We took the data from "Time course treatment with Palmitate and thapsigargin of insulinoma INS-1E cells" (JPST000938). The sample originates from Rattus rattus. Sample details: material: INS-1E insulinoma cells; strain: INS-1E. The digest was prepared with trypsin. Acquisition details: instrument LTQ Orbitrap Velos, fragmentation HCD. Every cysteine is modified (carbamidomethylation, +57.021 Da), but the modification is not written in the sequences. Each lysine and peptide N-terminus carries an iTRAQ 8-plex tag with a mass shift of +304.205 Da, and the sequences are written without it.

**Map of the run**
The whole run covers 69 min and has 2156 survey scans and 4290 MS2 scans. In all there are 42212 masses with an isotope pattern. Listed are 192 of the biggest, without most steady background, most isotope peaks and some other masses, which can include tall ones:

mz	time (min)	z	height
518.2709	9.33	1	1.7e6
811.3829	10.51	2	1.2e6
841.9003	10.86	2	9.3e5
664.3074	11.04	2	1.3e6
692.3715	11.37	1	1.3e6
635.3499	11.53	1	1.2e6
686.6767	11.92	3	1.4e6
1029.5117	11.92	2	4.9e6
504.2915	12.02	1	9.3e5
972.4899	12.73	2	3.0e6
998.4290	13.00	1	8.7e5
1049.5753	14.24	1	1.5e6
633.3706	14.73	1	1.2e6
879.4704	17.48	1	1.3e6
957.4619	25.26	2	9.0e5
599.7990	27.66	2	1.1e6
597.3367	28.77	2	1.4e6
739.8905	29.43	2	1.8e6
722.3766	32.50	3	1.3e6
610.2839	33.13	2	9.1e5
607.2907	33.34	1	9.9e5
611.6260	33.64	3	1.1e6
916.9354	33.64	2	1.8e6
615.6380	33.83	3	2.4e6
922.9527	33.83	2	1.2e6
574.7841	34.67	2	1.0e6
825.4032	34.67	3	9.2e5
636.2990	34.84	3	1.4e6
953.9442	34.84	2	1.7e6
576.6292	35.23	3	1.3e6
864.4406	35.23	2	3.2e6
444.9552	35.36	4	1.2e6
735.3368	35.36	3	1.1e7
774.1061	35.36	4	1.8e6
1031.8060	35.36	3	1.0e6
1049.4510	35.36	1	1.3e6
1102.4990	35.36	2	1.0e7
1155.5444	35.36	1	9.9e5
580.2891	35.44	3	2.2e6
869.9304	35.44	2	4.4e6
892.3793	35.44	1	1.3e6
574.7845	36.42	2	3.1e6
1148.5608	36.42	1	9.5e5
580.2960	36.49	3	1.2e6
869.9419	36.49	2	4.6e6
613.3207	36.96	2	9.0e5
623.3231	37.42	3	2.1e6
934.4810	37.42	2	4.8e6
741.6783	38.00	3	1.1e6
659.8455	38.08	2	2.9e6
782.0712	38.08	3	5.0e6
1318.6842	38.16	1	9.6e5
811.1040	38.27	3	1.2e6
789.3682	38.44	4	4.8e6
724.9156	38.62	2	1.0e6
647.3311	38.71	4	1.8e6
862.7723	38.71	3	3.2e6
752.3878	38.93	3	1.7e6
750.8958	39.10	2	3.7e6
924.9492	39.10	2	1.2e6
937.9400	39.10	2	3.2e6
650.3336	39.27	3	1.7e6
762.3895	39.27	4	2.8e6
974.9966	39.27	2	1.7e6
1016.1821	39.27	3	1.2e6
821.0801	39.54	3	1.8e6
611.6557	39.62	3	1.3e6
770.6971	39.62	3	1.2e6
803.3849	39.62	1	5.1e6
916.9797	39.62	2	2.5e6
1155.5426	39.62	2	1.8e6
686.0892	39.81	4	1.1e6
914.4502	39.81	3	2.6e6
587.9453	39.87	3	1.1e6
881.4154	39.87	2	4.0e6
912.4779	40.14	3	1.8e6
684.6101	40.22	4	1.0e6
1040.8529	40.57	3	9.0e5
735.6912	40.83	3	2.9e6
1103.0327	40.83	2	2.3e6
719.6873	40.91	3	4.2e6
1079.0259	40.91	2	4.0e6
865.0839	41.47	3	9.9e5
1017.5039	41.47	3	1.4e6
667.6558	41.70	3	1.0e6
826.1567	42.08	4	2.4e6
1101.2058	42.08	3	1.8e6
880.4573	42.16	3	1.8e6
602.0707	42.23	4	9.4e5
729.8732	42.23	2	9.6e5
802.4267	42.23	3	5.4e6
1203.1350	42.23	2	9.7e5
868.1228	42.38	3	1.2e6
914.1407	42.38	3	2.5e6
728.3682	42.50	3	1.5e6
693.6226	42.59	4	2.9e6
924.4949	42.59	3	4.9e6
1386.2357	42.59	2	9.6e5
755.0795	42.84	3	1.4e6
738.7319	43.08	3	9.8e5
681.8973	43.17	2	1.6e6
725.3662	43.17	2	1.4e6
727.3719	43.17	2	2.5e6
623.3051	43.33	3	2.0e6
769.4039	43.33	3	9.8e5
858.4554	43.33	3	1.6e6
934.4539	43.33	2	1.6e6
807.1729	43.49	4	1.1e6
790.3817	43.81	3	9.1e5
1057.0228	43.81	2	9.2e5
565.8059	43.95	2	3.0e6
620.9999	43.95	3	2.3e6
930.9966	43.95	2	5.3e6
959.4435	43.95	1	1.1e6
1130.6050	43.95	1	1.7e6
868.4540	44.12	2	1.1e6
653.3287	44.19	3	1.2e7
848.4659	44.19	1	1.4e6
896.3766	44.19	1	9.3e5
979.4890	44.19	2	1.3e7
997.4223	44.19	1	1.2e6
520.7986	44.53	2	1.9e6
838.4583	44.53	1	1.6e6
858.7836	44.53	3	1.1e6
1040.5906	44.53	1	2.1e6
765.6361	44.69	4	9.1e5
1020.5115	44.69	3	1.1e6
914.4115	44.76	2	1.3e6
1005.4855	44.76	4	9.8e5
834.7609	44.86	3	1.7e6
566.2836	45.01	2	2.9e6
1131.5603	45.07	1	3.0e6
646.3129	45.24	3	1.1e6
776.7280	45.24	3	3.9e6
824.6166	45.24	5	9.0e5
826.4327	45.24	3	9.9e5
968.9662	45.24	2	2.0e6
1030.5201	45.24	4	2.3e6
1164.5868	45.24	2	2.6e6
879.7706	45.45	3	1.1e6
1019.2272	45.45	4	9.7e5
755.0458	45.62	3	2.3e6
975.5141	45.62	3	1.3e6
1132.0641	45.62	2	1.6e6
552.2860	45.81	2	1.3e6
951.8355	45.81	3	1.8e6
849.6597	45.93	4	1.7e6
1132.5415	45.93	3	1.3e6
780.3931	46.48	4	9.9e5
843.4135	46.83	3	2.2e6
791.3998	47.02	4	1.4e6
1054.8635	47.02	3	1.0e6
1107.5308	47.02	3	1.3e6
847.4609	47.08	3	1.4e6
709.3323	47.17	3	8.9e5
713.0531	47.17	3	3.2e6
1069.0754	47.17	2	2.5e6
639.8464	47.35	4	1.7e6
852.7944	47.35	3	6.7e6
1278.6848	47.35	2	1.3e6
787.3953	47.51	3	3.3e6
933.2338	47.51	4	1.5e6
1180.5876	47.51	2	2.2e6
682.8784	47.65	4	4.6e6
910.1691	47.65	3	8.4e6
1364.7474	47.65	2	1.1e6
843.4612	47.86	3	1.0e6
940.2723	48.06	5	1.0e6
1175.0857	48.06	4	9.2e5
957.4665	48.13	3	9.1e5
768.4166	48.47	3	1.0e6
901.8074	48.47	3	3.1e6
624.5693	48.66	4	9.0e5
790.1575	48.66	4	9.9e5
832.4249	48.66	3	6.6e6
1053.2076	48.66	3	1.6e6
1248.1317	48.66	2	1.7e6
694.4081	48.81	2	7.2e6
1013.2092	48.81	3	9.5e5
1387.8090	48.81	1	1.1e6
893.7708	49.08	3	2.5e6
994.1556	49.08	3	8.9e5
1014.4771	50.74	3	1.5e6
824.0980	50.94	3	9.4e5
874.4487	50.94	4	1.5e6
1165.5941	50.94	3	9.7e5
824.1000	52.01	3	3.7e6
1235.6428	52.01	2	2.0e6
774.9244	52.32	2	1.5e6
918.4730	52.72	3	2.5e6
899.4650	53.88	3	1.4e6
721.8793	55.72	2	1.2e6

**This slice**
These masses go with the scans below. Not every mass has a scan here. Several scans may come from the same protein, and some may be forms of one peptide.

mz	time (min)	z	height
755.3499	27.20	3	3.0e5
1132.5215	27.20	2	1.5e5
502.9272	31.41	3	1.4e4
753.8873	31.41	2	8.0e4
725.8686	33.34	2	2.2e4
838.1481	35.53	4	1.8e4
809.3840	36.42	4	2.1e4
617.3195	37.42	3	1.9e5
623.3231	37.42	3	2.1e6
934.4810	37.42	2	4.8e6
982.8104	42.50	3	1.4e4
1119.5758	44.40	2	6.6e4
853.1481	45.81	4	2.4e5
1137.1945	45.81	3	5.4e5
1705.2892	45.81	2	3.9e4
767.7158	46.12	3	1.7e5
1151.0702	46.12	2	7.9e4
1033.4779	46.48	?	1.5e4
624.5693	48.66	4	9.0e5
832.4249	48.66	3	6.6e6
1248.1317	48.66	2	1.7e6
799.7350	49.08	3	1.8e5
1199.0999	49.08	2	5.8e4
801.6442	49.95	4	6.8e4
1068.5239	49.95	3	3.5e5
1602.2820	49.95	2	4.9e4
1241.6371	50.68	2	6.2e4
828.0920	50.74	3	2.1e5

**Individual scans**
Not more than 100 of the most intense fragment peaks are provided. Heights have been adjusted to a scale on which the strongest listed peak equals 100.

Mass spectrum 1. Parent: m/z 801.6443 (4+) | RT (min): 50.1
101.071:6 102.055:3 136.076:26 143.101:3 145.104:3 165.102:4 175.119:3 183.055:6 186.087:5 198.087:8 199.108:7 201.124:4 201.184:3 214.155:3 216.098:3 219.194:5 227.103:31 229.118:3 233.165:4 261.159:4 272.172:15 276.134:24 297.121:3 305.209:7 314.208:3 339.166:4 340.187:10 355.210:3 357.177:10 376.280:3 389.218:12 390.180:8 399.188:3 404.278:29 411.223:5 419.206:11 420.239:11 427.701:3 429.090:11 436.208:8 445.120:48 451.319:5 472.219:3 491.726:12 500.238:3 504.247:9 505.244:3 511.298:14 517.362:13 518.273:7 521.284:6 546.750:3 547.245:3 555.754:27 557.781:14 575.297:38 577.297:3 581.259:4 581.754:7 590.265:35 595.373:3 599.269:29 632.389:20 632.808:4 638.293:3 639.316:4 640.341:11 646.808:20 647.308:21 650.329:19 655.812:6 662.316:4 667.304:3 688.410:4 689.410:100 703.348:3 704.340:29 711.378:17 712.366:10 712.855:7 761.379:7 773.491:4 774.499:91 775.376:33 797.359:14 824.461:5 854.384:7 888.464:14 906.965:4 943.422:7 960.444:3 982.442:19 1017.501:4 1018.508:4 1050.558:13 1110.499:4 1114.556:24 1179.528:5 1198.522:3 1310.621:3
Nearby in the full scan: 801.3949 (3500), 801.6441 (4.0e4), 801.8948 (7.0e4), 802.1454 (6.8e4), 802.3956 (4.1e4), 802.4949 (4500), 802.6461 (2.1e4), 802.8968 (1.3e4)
Identified fragments: {"y1+": 175.119, "y2+": 272.172, "y3+": 419.206, "y4+": 518.273, "y5+": 575.297, "y6+": 704.340, "y7+": 775.376, "y8+": 888.464, "y9+": 1017.501, "y10+": 1114.556, "y10++": 557.781, "y11++": 639.316, "b1+": 420.239, "b2+": 521.284, "b3+": 650.329, "b4+": 797.359, "b5+": 854.384, "b6+": 982.442, "b7+": 1110.499, "b9+": 1310.621, "y3-CH4SO+": 355.210, "y5-CH4SO+": 511.298, "y6-CH4SO+": 640.341, "y7-CH4SO+": 711.378, "y8-CH4SO+": 824.461, "y10-CH4SO+": 1050.558, "b8-H2O+": 1179.528, "internal SLL": 314.208, "internal PEI": 340.187, "internal QID": 357.177, "internal LFQ": 389.218, "internal PEIA": 411.223, "internal FQID": 504.247, "imm(Q)": 101.071, "imm(E)": 102.055, "imm(Y)": 136.076, "tag ion": 305.209, "internal FQID isotope": 505.244, "y9+ isotope": 1018.508}
Candidate sequences: {"DTEM(ox)GQQSLLFQIDYPEIAEGVM(ox)PR": 0.99}

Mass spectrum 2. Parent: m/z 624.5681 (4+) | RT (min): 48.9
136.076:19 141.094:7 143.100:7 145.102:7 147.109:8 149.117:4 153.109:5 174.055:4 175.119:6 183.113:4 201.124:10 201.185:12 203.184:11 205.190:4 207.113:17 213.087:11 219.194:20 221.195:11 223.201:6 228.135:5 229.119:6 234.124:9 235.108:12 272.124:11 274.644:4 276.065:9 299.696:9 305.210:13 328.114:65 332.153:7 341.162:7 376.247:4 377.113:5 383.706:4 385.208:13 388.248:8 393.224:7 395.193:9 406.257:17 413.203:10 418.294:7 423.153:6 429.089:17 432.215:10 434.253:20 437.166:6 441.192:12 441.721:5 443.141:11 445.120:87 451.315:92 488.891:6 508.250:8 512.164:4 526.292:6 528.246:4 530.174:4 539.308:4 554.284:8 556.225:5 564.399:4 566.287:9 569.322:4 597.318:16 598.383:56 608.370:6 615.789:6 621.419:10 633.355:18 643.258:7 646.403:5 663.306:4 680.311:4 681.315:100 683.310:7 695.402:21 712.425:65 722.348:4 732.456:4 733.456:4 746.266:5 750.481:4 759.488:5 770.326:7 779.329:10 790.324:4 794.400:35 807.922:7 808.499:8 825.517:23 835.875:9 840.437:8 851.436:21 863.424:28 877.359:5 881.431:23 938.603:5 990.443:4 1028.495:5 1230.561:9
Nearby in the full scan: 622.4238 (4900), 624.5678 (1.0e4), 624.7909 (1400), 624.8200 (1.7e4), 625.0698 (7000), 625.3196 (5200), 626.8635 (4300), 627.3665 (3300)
Identified fragments: {"y1+": 451.315, "y2+": 598.383, "y2++": 299.696, "y3+": 712.425, "y4+": 825.517, "y5+": 938.603, "y8++": 633.355, "y11++": 807.922, "y12++": 851.436, "b1+": 406.257, "b2+": 566.287, "b3+": 681.315, "b4+": 794.400, "b5+": 881.431, "b6+": 1028.495, "b8+": 1230.561, "y3-NH3+": 695.402, "y4-NH3+": 808.499, "b3-H2O+": 663.306, "b5-H2O+": 863.424, "internal IS-H2O": 183.113, "internal IS": 201.124, "internal SF-CO": 207.113, "internal DP": 213.087, "internal LN": 228.135, "internal DI": 229.119, "internal SF": 235.108, "internal CD": 276.065, "internal DPD": 328.114, "internal SFSD": 437.166, "internal PDDL": 441.192, "internal DPDD": 443.141, "internal PDDLL": 554.284, "tag ion": 305.210}
Candidate sequences: {"TCDISFSDPDDLLNFK": 0.99}

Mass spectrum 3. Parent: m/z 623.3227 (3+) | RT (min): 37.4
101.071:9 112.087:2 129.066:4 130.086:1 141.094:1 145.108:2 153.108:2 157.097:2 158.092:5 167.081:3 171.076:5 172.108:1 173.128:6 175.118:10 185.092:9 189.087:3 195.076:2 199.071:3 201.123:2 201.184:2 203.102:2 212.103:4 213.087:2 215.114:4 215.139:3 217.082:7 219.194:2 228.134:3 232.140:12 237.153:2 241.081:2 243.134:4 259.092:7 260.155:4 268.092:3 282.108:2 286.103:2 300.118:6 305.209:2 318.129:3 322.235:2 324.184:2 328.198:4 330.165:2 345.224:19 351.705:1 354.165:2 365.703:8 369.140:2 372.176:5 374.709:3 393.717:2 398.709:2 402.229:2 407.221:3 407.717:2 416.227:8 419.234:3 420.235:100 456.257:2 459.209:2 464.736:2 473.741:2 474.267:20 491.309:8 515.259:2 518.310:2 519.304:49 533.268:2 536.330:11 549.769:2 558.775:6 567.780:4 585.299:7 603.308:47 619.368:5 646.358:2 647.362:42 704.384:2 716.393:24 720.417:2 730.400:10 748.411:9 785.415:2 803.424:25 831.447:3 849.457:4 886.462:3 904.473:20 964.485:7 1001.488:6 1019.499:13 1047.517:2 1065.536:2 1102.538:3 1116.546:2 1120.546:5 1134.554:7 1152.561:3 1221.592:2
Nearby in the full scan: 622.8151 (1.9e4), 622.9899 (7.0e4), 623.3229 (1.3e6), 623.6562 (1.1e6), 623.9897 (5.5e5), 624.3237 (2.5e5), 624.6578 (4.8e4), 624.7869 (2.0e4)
Identified fragments: {"y1+": 175.118, "y2+": 232.140, "y3+": 345.224, "y4+": 474.267, "y5+": 603.308, "y6+": 716.393, "y7+": 803.424, "y8+": 904.473, "y9+": 1019.499, "y10+": 1120.546, "y11+": 1221.592, "b1+": 420.235, "b2+": 519.304, "b3+": 647.362, "b4+": 748.411, "b5+": 849.457, "b6+": 964.485, "b7+": 1065.536, "b8+": 1152.561, "y1-NH3+": 158.092, "y2-NH3+": 215.114, "y3-NH3+": 328.198, "y4-H2O+": 456.257, "y5-H2O+": 585.299, "y7-H2O+": 785.415, "y8-H2O+": 886.462, "y9-H2O+": 1001.488, "y10-H2O+": 1102.538, "b4-H2O+": 730.400, "b5-H2O+": 831.447, "b7-H2O+": 1047.517, "b8-H2O+": 1134.554, "a2+": 491.309, "a3+": 619.368, "a4+": 720.417, "internal TS-H2O": 171.076, "internal SI-CO": 173.128, "internal TT-H2O": 185.092, "internal TS": 189.087, "internal TD-H2O": 199.071, "internal SI": 201.123, "internal TT": 203.102, "internal IE-CO": 215.139, "internal TD": 217.082, "internal VQ": 228.134, "internal EE-H2O": 241.081, "internal IE": 243.134, "internal EE": 259.092, "internal TTD-H2O": 300.118, "internal TTD": 318.129, "internal SIE": 330.165, "internal IEE-H2O": 354.165, "internal IEE": 372.176, "internal SIEE": 459.209, "imm(Q)": 101.071, "imm(R-NH3)": 112.087, "tag ion": 305.209}
Candidate sequences: {"DVQTTDTSIEELGR": 0.99}

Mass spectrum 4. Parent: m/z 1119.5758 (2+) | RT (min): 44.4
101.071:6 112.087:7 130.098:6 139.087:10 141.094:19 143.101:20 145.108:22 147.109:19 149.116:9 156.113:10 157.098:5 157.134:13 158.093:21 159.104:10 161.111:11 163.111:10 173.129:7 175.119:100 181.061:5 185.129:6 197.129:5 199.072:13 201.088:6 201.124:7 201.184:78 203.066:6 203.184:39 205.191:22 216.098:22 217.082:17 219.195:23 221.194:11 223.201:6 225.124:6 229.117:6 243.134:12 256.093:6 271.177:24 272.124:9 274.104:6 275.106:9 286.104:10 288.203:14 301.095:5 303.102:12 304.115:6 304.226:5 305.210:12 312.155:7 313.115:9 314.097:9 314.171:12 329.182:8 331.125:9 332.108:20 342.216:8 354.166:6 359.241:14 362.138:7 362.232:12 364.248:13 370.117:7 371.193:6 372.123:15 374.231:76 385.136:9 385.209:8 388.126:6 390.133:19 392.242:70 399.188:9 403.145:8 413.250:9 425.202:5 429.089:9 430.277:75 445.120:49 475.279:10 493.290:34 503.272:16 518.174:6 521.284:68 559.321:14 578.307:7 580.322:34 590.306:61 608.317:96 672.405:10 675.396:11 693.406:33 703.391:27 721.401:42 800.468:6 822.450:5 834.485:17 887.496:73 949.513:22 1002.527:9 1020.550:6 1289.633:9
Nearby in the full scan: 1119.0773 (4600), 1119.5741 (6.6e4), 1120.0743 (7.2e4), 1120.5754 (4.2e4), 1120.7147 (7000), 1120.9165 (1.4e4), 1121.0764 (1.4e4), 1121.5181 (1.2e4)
Identified fragments: {"y1+": 175.119, "y2+": 288.203, "y3+": 359.241, "y4+": 430.277, "y5+": 559.321, "y6+": 672.405, "y7+": 800.468, "y8+": 887.496, "y9+": 1002.527, "y12+": 1289.633, "b1+": 392.242, "b2+": 521.284, "b3+": 608.317, "b4+": 721.401, "b5+": 834.485, "b6+": 949.513, "b7+": 1020.550, "y1-NH3+": 158.093, "y2-NH3+": 271.177, "y3-NH3+": 342.216, "y4-NH3+": 413.250, "b2-H2O+": 503.272, "b3-H2O+": 590.306, "b4-H2O+": 703.391, "a1+": 364.248, "a2+": 493.290, "a3+": 580.322, "a4+": 693.406, "internal AI-CO": 157.134, "internal SL-CO": 173.129, "internal AI": 185.129, "internal ES-H2O": 199.072, "internal EA": 201.088, "internal SL": 201.124, "internal DS": 203.066, "internal SQ": 216.098, "internal ES": 217.082, "internal LE-H2O": 225.124, "internal ID": 229.117, "internal LE": 243.134, "internal DAS-H2O": 256.093, "internal EAA": 272.124, "internal DAS": 274.104, "internal DSQ-H2O": 313.115, "internal SED-H2O": 314.097, "internal LEA": 314.171, "internal SQL": 329.182, "internal DSQ": 331.125, "internal SED": 332.108, "internal QLE": 371.193, "internal LEAA": 385.209, "internal DASE": 403.145, "imm(Q)": 101.071, "imm(R-NH3)": 112.087, "tag ion": 305.210}
Candidate sequences: {"SESLIDASEDSQLEAAIR": 0.99}

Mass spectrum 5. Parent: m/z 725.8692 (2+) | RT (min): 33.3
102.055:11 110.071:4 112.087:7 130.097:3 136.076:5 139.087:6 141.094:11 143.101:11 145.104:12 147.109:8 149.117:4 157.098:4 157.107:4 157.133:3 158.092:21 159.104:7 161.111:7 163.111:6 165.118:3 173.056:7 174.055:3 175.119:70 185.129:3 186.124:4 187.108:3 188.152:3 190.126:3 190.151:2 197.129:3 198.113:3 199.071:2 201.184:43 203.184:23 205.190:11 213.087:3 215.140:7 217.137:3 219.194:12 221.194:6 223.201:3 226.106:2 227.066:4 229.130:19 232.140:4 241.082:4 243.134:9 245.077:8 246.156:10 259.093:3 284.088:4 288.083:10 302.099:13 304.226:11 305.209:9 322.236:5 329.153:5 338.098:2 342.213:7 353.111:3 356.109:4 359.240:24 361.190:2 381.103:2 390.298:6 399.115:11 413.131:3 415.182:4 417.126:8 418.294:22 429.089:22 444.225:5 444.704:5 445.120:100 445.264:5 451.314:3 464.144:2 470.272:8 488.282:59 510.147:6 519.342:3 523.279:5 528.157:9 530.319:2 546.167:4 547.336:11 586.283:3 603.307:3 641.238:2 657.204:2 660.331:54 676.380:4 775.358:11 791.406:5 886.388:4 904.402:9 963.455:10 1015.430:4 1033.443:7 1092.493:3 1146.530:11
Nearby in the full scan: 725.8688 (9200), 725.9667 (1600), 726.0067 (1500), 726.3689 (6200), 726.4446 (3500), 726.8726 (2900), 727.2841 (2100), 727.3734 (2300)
Identified fragments: {"y1+": 175.119, "y2+": 246.156, "y3+": 359.240, "y4+": 488.282, "y5+": 603.307, "y6+": 660.331, "y7+": 775.358, "y8+": 904.402, "y9+": 1033.443, "b1+": 418.294, "b2+": 547.336, "b3+": 676.380, "b4+": 791.406, "b6+": 963.455, "b7+": 1092.493, "y1-H2O+": 157.107, "y1-NH3+": 158.092, "y2-NH3+": 229.130, "y3-NH3+": 342.213, "y4-H2O+": 470.272, "y5-NH3+": 586.283, "y8-H2O+": 886.388, "y9-H2O+": 1015.430, "a1+": 390.298, "a2+": 519.342, "internal EDG-H2O": 284.088, "internal DGD": 288.083, "internal EDG": 302.099, "internal GDEL": 415.182, "internal EDGD": 417.126, "imm(E)": 102.055, "imm(R-NH3)": 112.087, "tag ion": 305.209}
Candidate sequences: {"LEEDGDELAR": 0.99}

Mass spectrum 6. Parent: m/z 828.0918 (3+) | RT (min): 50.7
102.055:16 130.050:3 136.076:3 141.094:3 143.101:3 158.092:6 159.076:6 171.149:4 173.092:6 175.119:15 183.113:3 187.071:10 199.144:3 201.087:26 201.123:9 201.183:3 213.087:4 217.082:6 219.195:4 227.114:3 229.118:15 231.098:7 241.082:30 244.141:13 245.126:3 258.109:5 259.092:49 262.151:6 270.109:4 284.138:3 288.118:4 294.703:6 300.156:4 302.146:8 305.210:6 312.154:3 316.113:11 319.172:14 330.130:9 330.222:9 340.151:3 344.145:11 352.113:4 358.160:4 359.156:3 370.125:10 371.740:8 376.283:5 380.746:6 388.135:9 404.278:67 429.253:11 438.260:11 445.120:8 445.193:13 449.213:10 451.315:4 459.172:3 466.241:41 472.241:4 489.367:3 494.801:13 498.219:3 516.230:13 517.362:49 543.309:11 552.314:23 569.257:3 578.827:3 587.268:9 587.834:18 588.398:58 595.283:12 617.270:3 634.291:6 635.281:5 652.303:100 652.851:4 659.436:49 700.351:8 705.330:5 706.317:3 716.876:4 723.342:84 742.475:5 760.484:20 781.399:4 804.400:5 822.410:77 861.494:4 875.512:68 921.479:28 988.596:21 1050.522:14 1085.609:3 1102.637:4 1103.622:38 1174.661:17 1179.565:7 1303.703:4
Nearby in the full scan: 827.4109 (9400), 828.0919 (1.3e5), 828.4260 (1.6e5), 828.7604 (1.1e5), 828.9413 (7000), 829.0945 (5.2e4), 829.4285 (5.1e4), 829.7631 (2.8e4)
Identified fragments: {"y1+": 175.119, "y2+": 262.151, "y3+": 319.172, "y4+": 466.241, "y5+": 595.283, "y6+": 652.303, "y7+": 723.342, "y8+": 822.410, "y9+": 921.479, "y10+": 1050.522, "y11+": 1179.565, "b1+": 404.278, "b2+": 517.362, "b3+": 588.398, "b4+": 659.436, "b5+": 760.484, "b6+": 875.512, "b7+": 988.596, "b8+": 1103.622, "b9+": 1174.661, "b10+": 1303.703, "y1-NH3+": 158.092, "y2-H2O+": 244.141, "y2-NH3+": 245.126, "y3-NH3+": 302.146, "y4-NH3+": 449.213, "y6-H2O+": 634.291, "y6-NH3+": 635.281, "y7-H2O+": 705.330, "y7-NH3+": 706.317, "b5-H2O+": 742.475, "b8-H2O+": 1085.609, "a1+": 376.283, "a2+": 489.367, "internal DA-CO": 159.076, "internal VV-CO": 171.149, "internal AT": 173.092, "internal DA": 187.071, "internal VV": 199.144, "internal AE": 201.087, "internal DL-CO": 201.123, "internal TD": 217.082, "internal DL": 229.118, "internal EE-CO": 231.098, "internal EE-H2O": 241.082, "internal AGE": 258.109, "internal EE": 259.092, "internal ATD-H2O": 270.109, "internal ATD": 288.118, "internal LDA": 300.156, "internal DAE": 316.113, "internal AEE": 330.130, "internal EEV-H2O": 340.151, "internal DLD": 344.145, "internal EEV": 358.160, "internal AATD": 359.156, "internal EEE-H2O": 370.125, "internal EEE": 388.135, "internal TDLD": 445.193, "internal AEEE": 459.172, "imm(E)": 102.055, "tag ion": 305.210}
Candidate sequences: {"VLAATDLDAEEEVVAGEFGSR": 0.99}

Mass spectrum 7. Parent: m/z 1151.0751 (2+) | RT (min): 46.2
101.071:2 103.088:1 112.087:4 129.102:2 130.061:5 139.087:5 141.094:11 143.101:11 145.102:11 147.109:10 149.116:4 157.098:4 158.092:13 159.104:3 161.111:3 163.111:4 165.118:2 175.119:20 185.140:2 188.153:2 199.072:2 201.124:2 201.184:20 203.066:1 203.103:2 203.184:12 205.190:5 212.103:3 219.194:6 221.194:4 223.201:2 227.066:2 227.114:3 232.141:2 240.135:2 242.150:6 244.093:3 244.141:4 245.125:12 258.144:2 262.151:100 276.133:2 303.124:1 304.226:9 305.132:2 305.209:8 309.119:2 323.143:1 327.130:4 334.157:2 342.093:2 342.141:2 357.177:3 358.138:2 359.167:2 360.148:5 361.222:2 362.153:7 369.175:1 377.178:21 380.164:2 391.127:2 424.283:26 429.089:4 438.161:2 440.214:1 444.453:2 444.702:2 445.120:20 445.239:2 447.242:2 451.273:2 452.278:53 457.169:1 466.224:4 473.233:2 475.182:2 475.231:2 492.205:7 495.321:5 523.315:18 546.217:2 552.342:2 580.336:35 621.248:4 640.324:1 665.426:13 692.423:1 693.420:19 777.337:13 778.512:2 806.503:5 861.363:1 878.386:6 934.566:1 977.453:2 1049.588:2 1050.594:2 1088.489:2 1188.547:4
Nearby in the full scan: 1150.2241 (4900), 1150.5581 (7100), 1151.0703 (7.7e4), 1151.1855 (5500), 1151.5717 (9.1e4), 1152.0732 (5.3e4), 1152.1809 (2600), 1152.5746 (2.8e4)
Identified fragments: {"y1+": 175.119, "y2+": 262.151, "y3+": 377.178, "y4+": 492.205, "y5+": 621.248, "y7+": 777.337, "y8+": 878.386, "y9+": 977.453, "b1+": 452.278, "b2+": 523.315, "b3+": 580.336, "b4+": 693.420, "b5+": 806.503, "b6+": 934.566, "b7+": 1049.588, "y1-NH3+": 158.092, "y2-H2O+": 244.141, "y2-NH3+": 245.125, "y3-H2O+": 359.167, "y3-NH3+": 360.148, "y4-NH3+": 475.182, "y8-NH3+": 861.363, "y10-NH3+": 1088.489, "y11-CH4SO+": 1188.547, "a1+": 424.283, "a2+": 495.321, "a3+": 552.342, "a4+": 665.426, "a5+": 778.512, "internal GV-CO": 129.102, "internal GV": 157.098, "internal VT": 201.124, "internal DS": 203.066, "internal VTG-H2O": 240.135, "internal LQ": 242.150, "internal QD": 244.093, "internal VTG": 258.144, "internal LQD": 357.177, "internal QDM(ox)": 391.127, "imm(Q)": 101.071, "imm(R-NH3)": 112.087, "tag ion": 305.209, "b7+ isotope": 1050.594}
Candidate sequences: {"FAGLLQDM(ox)QVTGVEDDSR": 0.99}

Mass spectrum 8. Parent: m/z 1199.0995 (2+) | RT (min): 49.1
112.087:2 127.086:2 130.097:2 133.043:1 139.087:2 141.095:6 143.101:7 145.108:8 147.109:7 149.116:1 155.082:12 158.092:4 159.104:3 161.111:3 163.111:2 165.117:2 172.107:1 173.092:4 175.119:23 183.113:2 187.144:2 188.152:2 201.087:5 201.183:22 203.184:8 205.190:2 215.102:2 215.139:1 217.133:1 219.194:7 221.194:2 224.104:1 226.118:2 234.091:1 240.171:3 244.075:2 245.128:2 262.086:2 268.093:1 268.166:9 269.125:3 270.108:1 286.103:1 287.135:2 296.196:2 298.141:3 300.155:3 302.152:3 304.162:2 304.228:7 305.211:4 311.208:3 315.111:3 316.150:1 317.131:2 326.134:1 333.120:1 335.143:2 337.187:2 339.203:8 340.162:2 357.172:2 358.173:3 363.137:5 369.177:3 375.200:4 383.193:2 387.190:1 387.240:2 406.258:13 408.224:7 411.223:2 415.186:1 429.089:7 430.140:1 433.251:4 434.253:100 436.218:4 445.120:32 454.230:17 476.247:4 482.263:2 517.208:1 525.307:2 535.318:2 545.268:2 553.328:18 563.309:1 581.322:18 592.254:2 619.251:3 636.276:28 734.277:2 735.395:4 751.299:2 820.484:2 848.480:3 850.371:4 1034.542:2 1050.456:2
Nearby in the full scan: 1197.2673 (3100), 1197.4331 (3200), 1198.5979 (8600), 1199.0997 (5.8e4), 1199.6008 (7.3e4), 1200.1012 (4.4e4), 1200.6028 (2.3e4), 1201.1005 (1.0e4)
Identified fragments: {"y1+": 175.119, "y2+": 304.162, "y3+": 375.200, "y4+": 476.247, "y5+": 636.276, "y6+": 751.299, "y7+": 850.371, "y9+": 1050.456, "b1+": 434.253, "b2+": 581.322, "b4+": 735.395, "b5+": 848.480, "b7+": 1034.542, "y1-NH3+": 158.092, "y2-NH3+": 287.135, "y3-NH3+": 358.173, "y5-NH3+": 619.251, "y6-NH3+": 734.277, "y9-NH3++": 517.208, "b2-H2O+": 563.309, "a1+": 406.258, "a2+": 553.328, "a5+": 820.484, "internal PG-CO": 127.086, "internal PG": 155.082, "internal TA": 173.092, "internal TI-CO": 187.144, "internal AE": 201.087, "internal DV": 215.102, "internal TI": 215.139, "internal FP-CO": 217.133, "internal CT-CO": 234.091, "internal CT-H2O": 244.075, "internal FP": 245.128, "internal CT": 262.086, "internal PGL": 268.166, "internal DVT-H2O": 298.141, "internal LAD": 300.155, "internal FPG": 302.152, "internal CTA-H2O": 315.111, "internal DVT": 316.150, "internal CTA": 333.120, "internal PGLA": 339.203, "internal GLAD": 357.172, "internal ADVT": 387.190, "internal AEVD": 415.186, "internal PGLAD": 454.230, "imm(R-NH3)": 112.087, "imm(C(cam))": 133.043, "tag ion": 305.211}
Candidate sequences: {"EFPGLADVTIAEVDCTAER": 0.99}

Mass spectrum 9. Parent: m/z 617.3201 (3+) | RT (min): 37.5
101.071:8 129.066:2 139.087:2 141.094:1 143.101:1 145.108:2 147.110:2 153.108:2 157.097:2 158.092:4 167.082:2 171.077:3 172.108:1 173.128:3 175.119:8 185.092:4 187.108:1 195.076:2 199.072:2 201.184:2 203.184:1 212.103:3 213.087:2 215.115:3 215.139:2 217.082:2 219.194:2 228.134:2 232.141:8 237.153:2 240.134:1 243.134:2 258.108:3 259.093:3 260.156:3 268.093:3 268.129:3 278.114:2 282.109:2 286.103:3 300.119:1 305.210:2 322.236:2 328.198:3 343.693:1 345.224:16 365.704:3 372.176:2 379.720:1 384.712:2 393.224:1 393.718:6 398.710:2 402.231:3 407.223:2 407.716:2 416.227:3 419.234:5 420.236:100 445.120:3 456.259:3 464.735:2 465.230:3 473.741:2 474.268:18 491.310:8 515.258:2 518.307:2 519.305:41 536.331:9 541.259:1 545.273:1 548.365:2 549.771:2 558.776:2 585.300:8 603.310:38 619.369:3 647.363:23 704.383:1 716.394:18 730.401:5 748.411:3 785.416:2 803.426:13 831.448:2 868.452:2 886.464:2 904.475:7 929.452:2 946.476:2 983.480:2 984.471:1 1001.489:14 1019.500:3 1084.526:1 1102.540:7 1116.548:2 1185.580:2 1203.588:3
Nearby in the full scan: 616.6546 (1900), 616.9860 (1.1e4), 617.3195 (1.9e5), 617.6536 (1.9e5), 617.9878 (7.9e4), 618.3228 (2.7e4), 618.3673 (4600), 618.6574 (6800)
Compared with scan 3, the neutral mass is about 18.01 Da lighter. Recurring here: scan 3's y1+, y2+, y3+, y4+, y5+, y6+, y7+ and y8+. Shifted by that mass: scan 3's b6+ to 946.476, y9+ to 1001.489, y10+ to 1102.540, y11+ to 1203.588.
Identified fragments: {"y1+": 175.119, "y2+": 232.141, "y3+": 345.224, "y4+": 474.268, "y5+": 603.310, "y6+": 716.394, "y7+": 803.426, "y8+": 904.475, "y9+": 1001.489, "y10+": 1102.540, "y11+": 1203.588, "b1+": 420.236, "b2+": 519.305, "b3+": 647.363, "b4+": 748.411, "b6+": 946.476, "y1-NH3+": 158.092, "y2-NH3+": 215.115, "y3-NH3+": 328.198, "y4-H2O+": 456.259, "y5-H2O+": 585.300, "y7-H2O+": 785.416, "y8-H2O+": 886.464, "y9-H2O+": 983.480, "y9-NH3+": 984.471, "y10-H2O+": 1084.526, "y11-H2O+": 1185.580, "b4-H2O+": 730.401, "b5-H2O+": 831.448, "b6-NH3+": 929.452, "b8-H2O+": 1116.548, "a2+": 491.310, "a3+": 619.369, "internal TD(-h2o)-CO": 171.077, "internal TD(-h2o)": 199.072, "internal IE-CO": 215.139, "internal VQ": 228.134, "internal IE": 243.134, "internal EE": 259.093, "internal D(-h2o)TS-H2O": 268.093, "internal TTD(-h2o)-H2O": 282.109, "internal D(-h2o)TS": 286.103, "internal TTD(-h2o)": 300.119, "internal IEE": 372.176, "imm(Q)": 101.071, "tag ion": 305.210}
Candidate sequences: {"DVQTTD(-h2o)TSIEELGR": 0.55, "DVQTT(-h2o)DTSIEELGR": 0.30}
Positional isomers that this scan does not fully resolve.

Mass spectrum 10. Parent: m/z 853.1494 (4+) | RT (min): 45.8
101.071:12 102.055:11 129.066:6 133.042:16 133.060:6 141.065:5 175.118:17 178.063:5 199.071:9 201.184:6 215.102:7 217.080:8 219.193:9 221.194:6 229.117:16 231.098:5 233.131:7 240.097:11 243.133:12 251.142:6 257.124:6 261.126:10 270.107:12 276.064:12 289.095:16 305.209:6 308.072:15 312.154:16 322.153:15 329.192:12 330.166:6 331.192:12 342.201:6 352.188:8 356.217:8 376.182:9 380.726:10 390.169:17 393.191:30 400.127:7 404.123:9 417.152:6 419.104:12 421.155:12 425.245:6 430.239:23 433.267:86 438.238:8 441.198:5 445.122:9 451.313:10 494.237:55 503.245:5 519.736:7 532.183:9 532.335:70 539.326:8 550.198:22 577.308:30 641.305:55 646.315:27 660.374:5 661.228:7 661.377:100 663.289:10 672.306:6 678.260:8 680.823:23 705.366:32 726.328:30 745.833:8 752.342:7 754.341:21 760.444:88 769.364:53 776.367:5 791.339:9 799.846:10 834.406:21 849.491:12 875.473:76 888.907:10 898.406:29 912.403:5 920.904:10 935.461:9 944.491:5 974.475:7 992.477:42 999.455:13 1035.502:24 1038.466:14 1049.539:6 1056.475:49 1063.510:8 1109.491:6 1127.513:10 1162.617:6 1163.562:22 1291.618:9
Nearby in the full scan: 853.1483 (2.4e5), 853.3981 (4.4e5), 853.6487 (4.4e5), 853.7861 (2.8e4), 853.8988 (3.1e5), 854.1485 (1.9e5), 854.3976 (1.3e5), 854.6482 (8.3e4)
Identified fragments: {"y1+": 175.118, "y2+": 322.153, "y3+": 393.191, "y4+": 494.237, "y5+": 641.305, "y6+": 769.364, "y7+": 898.406, "y8+": 999.455, "y9+": 1056.475, "y10+": 1127.513, "b1+": 433.267, "b2+": 532.335, "b3+": 661.377, "b4+": 760.444, "b5+": 875.473, "b6+": 1035.502, "b7+": 1163.562, "b8+": 1291.618, "y3-CH4SO+": 329.192, "y4-CH4SO+": 430.239, "y5-CH4SO+": 577.308, "y5-H2O++": 312.154, "y6-CH4SO+": 705.366, "y6-NH3+": 752.342, "y6-H2O++": 376.182, "y7-CH4SO+": 834.406, "y7-NH3++": 441.198, "y8-CH4SO+": 935.461, "y9-CH4SO+": 992.477, "y9-H2O+": 1038.466, "y9-H2O++": 519.736, "y10-CH4SO+": 1063.510, "y10-H2O+": 1109.491, "y12-H2O++": 663.289, "y14-H2O++": 776.367, "internal AG": 129.066, "internal DT-H2O": 199.071, "internal VD": 215.102, "internal DT": 217.080, "internal VE": 229.117, "internal TE": 231.098, "internal M(ox)L-CO": 233.131, "internal LE": 243.133, "internal QQ": 257.124, "internal M(ox)L": 261.126, "internal DC": 276.064, "internal CQ": 289.095, "internal CM(ox)": 308.072, "internal LDT": 330.166, "internal ILD": 342.201, "internal LEI": 356.217, "internal M(ox)LE": 390.169, "internal DCQ": 404.123, "internal CQQ": 417.152, "internal CM(ox)L": 421.155, "internal M(ox)LEI": 503.245, "internal DCQQ": 532.183, "internal CM(ox)LE": 550.198, "imm(Q)": 101.071, "imm(E)": 102.055, "imm(C(cam))": 133.042, "tag ion": 305.209}
Candidate sequences: {"QVEVDCQQCM(ox)LEILDTAGTEQFTAM(ox)R": 0.99}

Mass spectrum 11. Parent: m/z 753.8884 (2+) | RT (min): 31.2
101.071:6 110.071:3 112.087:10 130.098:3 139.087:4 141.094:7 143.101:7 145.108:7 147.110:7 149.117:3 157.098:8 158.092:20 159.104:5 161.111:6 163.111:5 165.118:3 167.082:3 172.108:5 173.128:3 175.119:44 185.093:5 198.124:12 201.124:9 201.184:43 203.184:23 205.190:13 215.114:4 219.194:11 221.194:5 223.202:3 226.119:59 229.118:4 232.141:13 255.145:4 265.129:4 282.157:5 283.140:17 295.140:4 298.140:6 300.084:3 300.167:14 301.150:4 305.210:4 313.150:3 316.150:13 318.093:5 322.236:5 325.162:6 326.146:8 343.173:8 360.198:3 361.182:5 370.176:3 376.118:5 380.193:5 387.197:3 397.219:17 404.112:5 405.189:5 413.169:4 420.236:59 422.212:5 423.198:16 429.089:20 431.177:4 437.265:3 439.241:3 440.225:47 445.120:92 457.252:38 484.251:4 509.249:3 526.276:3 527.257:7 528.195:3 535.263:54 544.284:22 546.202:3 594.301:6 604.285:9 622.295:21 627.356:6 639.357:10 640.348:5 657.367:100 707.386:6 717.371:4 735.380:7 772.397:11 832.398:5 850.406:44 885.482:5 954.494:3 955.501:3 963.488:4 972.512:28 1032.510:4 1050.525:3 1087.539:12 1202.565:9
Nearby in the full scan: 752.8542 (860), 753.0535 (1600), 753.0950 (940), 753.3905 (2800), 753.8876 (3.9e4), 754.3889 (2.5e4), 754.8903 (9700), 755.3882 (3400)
Identified fragments: {"y1+": 175.119, "y2+": 232.141, "y3+": 360.198, "y4+": 457.252, "y5+": 544.284, "y6+": 657.367, "y7+": 772.397, "y8+": 885.482, "y9+": 972.512, "y10+": 1087.539, "b1+": 420.236, "b2+": 535.263, "b3+": 622.295, "b4+": 735.380, "b5+": 850.406, "b6+": 963.488, "b7+": 1050.525, "y1-NH3+": 158.092, "y2-NH3+": 215.114, "y3-NH3+": 343.173, "y4-H2O+": 439.241, "y4-NH3+": 440.225, "y5-H2O+": 526.276, "y5-NH3+": 527.257, "y6-H2O+": 639.357, "y6-NH3+": 640.348, "y9-H2O+": 954.494, "b3-H2O+": 604.285, "b4-H2O+": 717.371, "b5-H2O+": 832.398, "b7-H2O+": 1032.510, "a3+": 594.301, "a4+": 707.386, "internal SP-CO": 157.098, "internal SP-H2O": 167.082, "internal SL-CO": 173.128, "internal SP": 185.093, "internal PQ-CO": 198.124, "internal SL": 201.124, "internal PQ": 226.119, "internal LD": 229.118, "internal PQG": 283.140, "internal SPQ-H2O": 295.140, "internal DSL-H2O": 298.140, "internal SPQ": 313.150, "internal DSL": 316.150, "internal SPQG": 370.176, "internal DSLD": 431.177, "imm(Q)": 101.071, "imm(R-NH3)": 112.087, "tag ion": 305.210, "y9-H2O+ isotope": 955.501}
Candidate sequences: {"DDSLDLSPQGR": 0.99}

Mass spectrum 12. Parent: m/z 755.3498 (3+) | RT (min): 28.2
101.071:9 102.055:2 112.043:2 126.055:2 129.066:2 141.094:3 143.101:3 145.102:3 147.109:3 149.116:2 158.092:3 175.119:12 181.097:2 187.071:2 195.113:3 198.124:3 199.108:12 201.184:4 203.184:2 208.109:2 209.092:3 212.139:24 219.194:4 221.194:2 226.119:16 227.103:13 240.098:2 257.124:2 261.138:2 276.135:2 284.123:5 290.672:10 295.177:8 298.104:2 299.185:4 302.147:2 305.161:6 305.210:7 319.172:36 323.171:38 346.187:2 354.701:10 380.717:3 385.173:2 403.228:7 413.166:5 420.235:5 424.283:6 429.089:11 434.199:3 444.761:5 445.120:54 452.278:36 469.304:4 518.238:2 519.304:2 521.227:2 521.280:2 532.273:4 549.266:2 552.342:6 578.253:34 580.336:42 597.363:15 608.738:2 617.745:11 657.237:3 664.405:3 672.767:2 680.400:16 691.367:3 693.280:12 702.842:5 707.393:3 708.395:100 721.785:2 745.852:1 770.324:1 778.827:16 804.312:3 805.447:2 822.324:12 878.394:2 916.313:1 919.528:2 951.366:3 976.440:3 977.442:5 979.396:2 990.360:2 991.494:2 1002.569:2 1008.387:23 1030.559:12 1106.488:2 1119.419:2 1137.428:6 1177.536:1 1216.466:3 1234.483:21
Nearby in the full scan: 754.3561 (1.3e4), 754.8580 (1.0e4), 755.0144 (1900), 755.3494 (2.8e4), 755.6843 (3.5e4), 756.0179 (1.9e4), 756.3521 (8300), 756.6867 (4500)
Identified fragments: {"y1+": 175.119, "y3+": 319.172, "y4+": 434.199, "y5+": 521.227, "y6+": 578.253, "y7+": 693.280, "y8+": 822.324, "y9+": 951.366, "y10+": 1008.387, "y11+": 1137.428, "y12+": 1234.483, "y12++": 617.745, "y15++": 778.827, "b1+": 452.278, "b2+": 580.336, "b3+": 708.395, "b4+": 805.447, "b6+": 1030.559, "y1-NH3+": 158.092, "y3-NH3+": 302.147, "y4-NH3++": 209.092, "y8-H2O+": 804.312, "y11-H2O+": 1119.419, "y12-H2O+": 1216.466, "y12-H2O++": 608.738, "y13-H2O++": 672.767, "y14-NH3++": 721.785, "b3-NH3+": 691.367, "a1+": 424.283, "a2+": 552.342, "a3+": 680.400, "a6+": 1002.569, "internal EG": 187.071, "internal PP": 195.113, "internal QP-CO": 198.124, "internal PE-CO": 199.108, "internal QP": 226.119, "internal PE": 227.103, "internal QQ": 257.124, "internal PEG": 284.123, "internal QPP": 323.171, "internal PEGE": 413.166, "internal PPQPE": 549.266, "internal PEGEED": 657.237, "imm(Q)": 101.071, "imm(E)": 102.055, "tag ion": 305.210}
Candidate sequences: {"FQQPPQPEGEEDGSDGSR": 0.99}

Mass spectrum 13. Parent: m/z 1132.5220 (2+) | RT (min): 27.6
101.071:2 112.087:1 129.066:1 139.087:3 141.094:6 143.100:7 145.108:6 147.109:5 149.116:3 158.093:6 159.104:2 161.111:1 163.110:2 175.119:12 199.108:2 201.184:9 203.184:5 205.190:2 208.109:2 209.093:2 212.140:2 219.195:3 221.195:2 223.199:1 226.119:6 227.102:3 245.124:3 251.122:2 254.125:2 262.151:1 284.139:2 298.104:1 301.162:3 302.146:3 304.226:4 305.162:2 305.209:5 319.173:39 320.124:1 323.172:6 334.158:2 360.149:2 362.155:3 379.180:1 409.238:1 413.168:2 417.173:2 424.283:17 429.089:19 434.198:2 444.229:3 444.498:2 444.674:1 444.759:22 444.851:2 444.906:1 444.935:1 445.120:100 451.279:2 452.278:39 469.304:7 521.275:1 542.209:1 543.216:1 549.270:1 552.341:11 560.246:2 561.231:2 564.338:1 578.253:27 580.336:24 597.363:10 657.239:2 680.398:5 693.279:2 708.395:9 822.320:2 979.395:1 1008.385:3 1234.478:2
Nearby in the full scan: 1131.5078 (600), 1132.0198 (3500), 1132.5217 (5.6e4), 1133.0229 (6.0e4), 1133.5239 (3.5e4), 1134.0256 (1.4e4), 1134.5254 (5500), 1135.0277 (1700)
The same neutral mass as scan 12, at another charge. Shared peaks include scan 12's y1+, y3+, y4+, y6+, y7+, y8+, y10+ and y12+.
Identified fragments: {"y1+": 175.119, "y2+": 262.151, "y3+": 319.173, "y4+": 434.198, "y6+": 578.253, "y7+": 693.279, "y8+": 822.320, "y10+": 1008.385, "y12+": 1234.478, "b1+": 452.278, "b2+": 580.336, "b3+": 708.395, "y1-NH3+": 158.093, "y2-NH3+": 245.124, "y3-H2O+": 301.162, "y3-NH3+": 302.146, "y4-NH3+": 417.173, "y6-H2O+": 560.246, "y6-NH3+": 561.231, "a1+": 424.283, "a2+": 552.341, "a3+": 680.398, "internal PE-CO": 199.108, "internal PE-H2O": 209.093, "internal QP": 226.119, "internal PE": 227.102, "internal QPP": 323.172, "internal PEGE": 413.168, "internal PEGEE": 542.209, "internal PPQPE": 549.270, "internal PEGEED": 657.239, "imm(Q)": 101.071, "imm(R-NH3)": 112.087, "tag ion": 305.209}
Candidate sequences: {"FQQPPQPEGEEDGSDGSR": 0.99}

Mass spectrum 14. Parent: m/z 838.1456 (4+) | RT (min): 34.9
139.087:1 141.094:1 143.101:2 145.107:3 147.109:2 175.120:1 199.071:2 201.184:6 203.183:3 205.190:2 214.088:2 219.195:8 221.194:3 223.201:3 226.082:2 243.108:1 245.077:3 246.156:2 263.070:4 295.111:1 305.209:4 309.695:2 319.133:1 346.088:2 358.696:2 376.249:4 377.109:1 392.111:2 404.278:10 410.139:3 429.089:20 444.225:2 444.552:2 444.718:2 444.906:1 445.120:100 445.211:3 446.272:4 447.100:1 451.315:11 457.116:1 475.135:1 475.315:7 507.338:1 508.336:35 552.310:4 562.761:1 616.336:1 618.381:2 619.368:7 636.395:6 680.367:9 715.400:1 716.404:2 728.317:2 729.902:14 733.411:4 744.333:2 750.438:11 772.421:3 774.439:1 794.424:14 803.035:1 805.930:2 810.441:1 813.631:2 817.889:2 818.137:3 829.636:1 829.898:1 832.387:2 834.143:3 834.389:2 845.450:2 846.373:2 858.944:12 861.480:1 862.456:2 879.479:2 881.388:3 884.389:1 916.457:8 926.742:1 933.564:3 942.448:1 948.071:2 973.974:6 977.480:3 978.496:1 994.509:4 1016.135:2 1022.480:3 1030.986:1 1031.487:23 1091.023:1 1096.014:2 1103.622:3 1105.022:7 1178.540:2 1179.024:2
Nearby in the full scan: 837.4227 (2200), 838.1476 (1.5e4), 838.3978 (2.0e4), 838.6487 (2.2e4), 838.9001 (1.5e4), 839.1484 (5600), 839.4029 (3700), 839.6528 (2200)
Identified fragments: {"y1+": 451.315, "y2+": 508.336, "y3+": 636.395, "y4+": 750.438, "y5+": 879.479, "y6+": 994.509, "y20+++": 926.742, "b1+": 404.278, "b2+": 475.315, "b5++": 446.272, "b7+": 1103.622, "b7++": 552.310, "b8++": 616.336, "b9++": 680.367, "b10++": 729.902, "b11++": 794.424, "b12++": 858.944, "b13++": 916.457, "b14++": 973.974, "b15++": 1031.487, "b16++": 1105.022, "b17++": 1178.540, "y2-NH3++": 246.156, "y3-H2O+": 618.381, "y3-NH3+": 619.368, "y4-NH3+": 733.411, "y5-H2O+": 861.480, "y5-NH3+": 862.456, "y6-NH3+": 977.480, "y7-NH3++": 562.761, "b15-H2O++": 1022.480, "b16-H2O++": 1096.014, "internal NQ": 243.108, "internal ED": 245.077, "internal M(ox)D": 263.070, "internal FM(ox)": 295.111, "internal DDD": 346.088, "internal M(ox)DE": 392.111, "internal DFM(ox)": 410.139, "internal EDDD": 475.135, "tag ion": 305.209, "y6-NH3+ isotope": 978.496, "b17++ isotope": 1179.024}
Candidate sequences: {"VAPYRPDQQVEEDDDFM(ox)DENQGK": 0.99}

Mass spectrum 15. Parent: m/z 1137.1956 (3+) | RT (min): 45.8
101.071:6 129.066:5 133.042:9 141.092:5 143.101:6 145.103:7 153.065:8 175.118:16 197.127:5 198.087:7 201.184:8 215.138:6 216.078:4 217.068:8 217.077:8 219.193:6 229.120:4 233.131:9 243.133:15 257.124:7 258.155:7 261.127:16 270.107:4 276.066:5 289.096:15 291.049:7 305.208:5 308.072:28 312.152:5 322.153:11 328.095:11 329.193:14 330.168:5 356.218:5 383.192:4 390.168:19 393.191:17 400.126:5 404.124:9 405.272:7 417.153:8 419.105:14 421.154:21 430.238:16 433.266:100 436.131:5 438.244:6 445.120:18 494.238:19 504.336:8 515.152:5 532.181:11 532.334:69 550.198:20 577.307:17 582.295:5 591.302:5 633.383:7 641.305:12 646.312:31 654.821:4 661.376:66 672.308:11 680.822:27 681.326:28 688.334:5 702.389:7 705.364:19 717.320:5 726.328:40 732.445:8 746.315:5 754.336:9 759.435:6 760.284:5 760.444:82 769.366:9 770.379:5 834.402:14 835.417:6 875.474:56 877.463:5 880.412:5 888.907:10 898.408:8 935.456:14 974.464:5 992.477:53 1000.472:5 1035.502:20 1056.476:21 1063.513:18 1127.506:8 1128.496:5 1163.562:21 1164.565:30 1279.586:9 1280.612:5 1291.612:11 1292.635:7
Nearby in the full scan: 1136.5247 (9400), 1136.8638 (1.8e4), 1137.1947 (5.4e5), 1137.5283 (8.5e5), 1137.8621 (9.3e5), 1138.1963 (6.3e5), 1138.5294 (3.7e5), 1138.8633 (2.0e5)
Same neutral mass as scan 10, at another charge and at about the same time. The peaks in common include that scan's y2+, y3+, y4+, y5+, y6+, y7+, y9+ and y10+.
Identified fragments: {"y1+": 175.118, "y2+": 322.153, "y3+": 393.191, "y4+": 494.238, "y5+": 641.305, "y6+": 769.366, "y7+": 898.408, "y9+": 1056.476, "y10+": 1127.506, "y12++": 672.308, "b1+": 433.266, "b2+": 532.334, "b3+": 661.376, "b4+": 760.444, "b5+": 875.474, "b6+": 1035.502, "b7+": 1163.562, "b8+": 1291.612, "y2-CH4SO+": 258.155, "y2-NH3++": 153.065, "y3-CH4SO+": 329.193, "y4-CH4SO+": 430.238, "y5-CH4SO+": 577.307, "y5-H2O++": 312.152, "y6-CH4SO+": 705.364, "y7-CH4SO+": 834.402, "y7-H2O+": 880.412, "y8-CH4SO+": 935.456, "y9-CH4SO+": 992.477, "y10-CH4SO+": 1063.513, "y11-CH4SO+": 1164.565, "y12-CH4SO+": 1279.586, "a1+": 405.272, "a2+": 504.336, "a3+": 633.383, "a4+": 732.445, "internal AG": 129.066, "internal LE-CO": 215.138, "internal DT": 217.077, "internal VE": 229.120, "internal M(ox)L-CO": 233.131, "internal LE": 243.133, "internal QQ": 257.124, "internal M(ox)L": 261.127, "internal DC": 276.066, "internal CQ": 289.096, "internal CM(ox)": 308.072, "internal LDT": 330.168, "internal LEI": 356.218, "internal M(ox)LE": 390.168, "internal DCQ": 404.124, "internal CQQ": 417.153, "internal CM(ox)L": 421.154, "internal QCM(ox)": 436.131, "internal DCQQ": 532.181, "internal CM(ox)LE": 550.198, "imm(Q)": 101.071, "imm(C(cam))": 133.042, "tag ion": 305.208, "y6+ isotope": 770.379, "y7-CH4SO+ isotope": 835.417, "y10+ isotope": 1128.496, "b8+ isotope": 1292.635}
Candidate sequences: {"QVEVDCQQCM(ox)LEILDTAGTEQFTAM(ox)R": 0.99}

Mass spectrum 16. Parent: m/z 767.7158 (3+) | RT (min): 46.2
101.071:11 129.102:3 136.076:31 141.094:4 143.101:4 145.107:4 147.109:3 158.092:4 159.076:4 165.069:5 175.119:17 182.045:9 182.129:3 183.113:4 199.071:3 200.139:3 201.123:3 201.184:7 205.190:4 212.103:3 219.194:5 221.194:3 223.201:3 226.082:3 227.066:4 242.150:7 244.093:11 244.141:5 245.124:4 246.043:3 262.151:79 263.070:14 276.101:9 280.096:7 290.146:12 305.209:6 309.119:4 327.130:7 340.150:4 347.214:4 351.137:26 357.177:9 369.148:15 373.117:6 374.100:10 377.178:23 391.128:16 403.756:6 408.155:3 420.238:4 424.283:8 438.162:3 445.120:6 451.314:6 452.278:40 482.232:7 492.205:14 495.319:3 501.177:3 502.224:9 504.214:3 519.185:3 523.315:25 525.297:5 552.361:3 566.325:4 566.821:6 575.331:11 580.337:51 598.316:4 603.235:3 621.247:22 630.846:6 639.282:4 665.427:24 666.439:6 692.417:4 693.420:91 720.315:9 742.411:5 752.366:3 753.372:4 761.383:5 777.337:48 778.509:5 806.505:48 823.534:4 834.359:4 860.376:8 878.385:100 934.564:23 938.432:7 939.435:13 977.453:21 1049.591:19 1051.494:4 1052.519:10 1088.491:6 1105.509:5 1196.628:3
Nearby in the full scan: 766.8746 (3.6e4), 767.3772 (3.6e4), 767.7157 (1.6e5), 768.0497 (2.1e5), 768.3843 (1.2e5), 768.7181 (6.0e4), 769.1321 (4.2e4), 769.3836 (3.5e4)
The same neutral mass as scan 7, in a different charge state and at about the same time. Shared peaks include scan 7's y1+, y2+, y3+, y4+, y5+, y7+, y8+ and y9+.
Identified fragments: {"y1+": 175.119, "y2+": 262.151, "y3+": 377.178, "y4+": 492.205, "y5+": 621.247, "y6+": 720.315, "y7+": 777.337, "y8+": 878.385, "y9+": 977.453, "y10+": 1105.509, "b1+": 452.278, "b2+": 523.315, "b3+": 580.337, "b4+": 693.420, "b5+": 806.505, "b6+": 934.564, "b7+": 1049.591, "b8+": 1196.628, "y1-NH3+": 158.092, "y2-H2O+": 244.141, "y2-NH3+": 245.124, "y5-H2O+": 603.235, "y8-H2O+": 860.376, "y10-NH3+": 1088.491, "a1+": 424.283, "a2+": 495.319, "a4+": 665.427, "a5+": 778.509, "internal TG": 159.076, "internal VT-H2O": 183.113, "internal VT": 201.123, "internal LQ": 242.150, "internal QD": 244.093, "internal DM(ox)": 263.070, "internal M(ox)Q": 276.101, "internal LQD": 357.177, "internal QDM(ox)": 391.128, "internal LQDM(ox)": 504.214, "internal QDM(ox)Q": 519.185, "imm(Q)": 101.071, "tag ion": 305.209, "a4+ isotope": 666.439}
Candidate sequences: {"FAGLLQDM(ox)QVTGVEDDSR": 0.99}

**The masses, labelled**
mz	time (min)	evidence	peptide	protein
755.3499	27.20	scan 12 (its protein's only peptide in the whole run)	FQQPPQPEGEEDGSDGSR	Nsun2 (rests on one peptide)
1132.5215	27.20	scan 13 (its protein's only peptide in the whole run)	FQQPPQPEGEEDGSDGSR	Nsun2 (rests on one peptide)
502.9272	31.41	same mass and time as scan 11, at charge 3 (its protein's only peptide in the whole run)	DDSLDLSPQGR	Trip12 (rests on one peptide)
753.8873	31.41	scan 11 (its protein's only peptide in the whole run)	DDSLDLSPQGR	Trip12 (rests on one peptide)
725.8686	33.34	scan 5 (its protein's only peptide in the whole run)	LEEDGDELAR	Cpox (rests on one peptide)
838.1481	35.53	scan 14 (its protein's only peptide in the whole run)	VAPYRPDQQVEEDDDFM(ox)DENQGK	Supt6h (rests on one peptide)
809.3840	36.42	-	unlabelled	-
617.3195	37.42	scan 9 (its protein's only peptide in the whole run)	DVQTTD(-h2o)TSIEELGR (site uncertain)	Stoml2 (rests on one peptide)
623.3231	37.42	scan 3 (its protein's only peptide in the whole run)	DVQTTDTSIEELGR	Stoml2 (rests on one peptide)
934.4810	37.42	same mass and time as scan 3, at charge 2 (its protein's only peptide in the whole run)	DVQTTDTSIEELGR	Stoml2 (rests on one peptide)
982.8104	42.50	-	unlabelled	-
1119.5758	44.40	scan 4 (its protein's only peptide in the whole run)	SESLIDASEDSQLEAAIR	Ubxn7 (rests on one peptide)
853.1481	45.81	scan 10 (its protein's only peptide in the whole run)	QVEVDCQQCM(ox)LEILDTAGTEQFTAM(ox)R	Rap1a (rests on one peptide)
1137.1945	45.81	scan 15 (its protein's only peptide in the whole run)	QVEVDCQQCM(ox)LEILDTAGTEQFTAM(ox)R	Rap1a (rests on one peptide)
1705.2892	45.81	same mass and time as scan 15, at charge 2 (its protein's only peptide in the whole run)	QVEVDCQQCM(ox)LEILDTAGTEQFTAM(ox)R	Rap1a (rests on one peptide)
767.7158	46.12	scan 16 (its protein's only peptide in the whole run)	FAGLLQDM(ox)QVTGVEDDSR	Clec16a (rests on one peptide)
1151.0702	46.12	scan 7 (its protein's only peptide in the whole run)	FAGLLQDM(ox)QVTGVEDDSR	Clec16a (rests on one peptide)
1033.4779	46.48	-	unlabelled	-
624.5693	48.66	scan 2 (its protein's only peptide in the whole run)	TCDISFSDPDDLLNFK	Ube2m (rests on one peptide)
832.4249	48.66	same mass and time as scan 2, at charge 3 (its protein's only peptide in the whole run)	TCDISFSDPDDLLNFK	Ube2m (rests on one peptide)
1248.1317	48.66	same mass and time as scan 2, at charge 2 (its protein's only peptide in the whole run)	TCDISFSDPDDLLNFK	Ube2m (rests on one peptide)
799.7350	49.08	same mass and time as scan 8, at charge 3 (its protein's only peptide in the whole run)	EFPGLADVTIAEVDCTAER	Txndc5 (rests on one peptide)
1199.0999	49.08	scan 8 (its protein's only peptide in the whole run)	EFPGLADVTIAEVDCTAER	Txndc5 (rests on one peptide)
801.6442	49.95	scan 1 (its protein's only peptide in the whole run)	DTEM(ox)GQQSLLFQIDYPEIAEGVM(ox)PR	Sf3a2 (rests on one peptide)
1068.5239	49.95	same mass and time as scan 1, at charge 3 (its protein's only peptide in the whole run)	DTEM(ox)GQQSLLFQIDYPEIAEGVM(ox)PR	Sf3a2 (rests on one peptide)
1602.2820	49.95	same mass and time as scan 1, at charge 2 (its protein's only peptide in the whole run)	DTEM(ox)GQQSLLFQIDYPEIAEGVM(ox)PR	Sf3a2 (rests on one peptide)
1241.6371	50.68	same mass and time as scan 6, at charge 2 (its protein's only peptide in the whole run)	VLAATDLDAEEEVVAGEFGSR	Ercc3 (rests on one peptide)
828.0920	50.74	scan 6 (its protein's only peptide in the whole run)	VLAATDLDAEEEVVAGEFGSR	Ercc3 (rests on one peptide)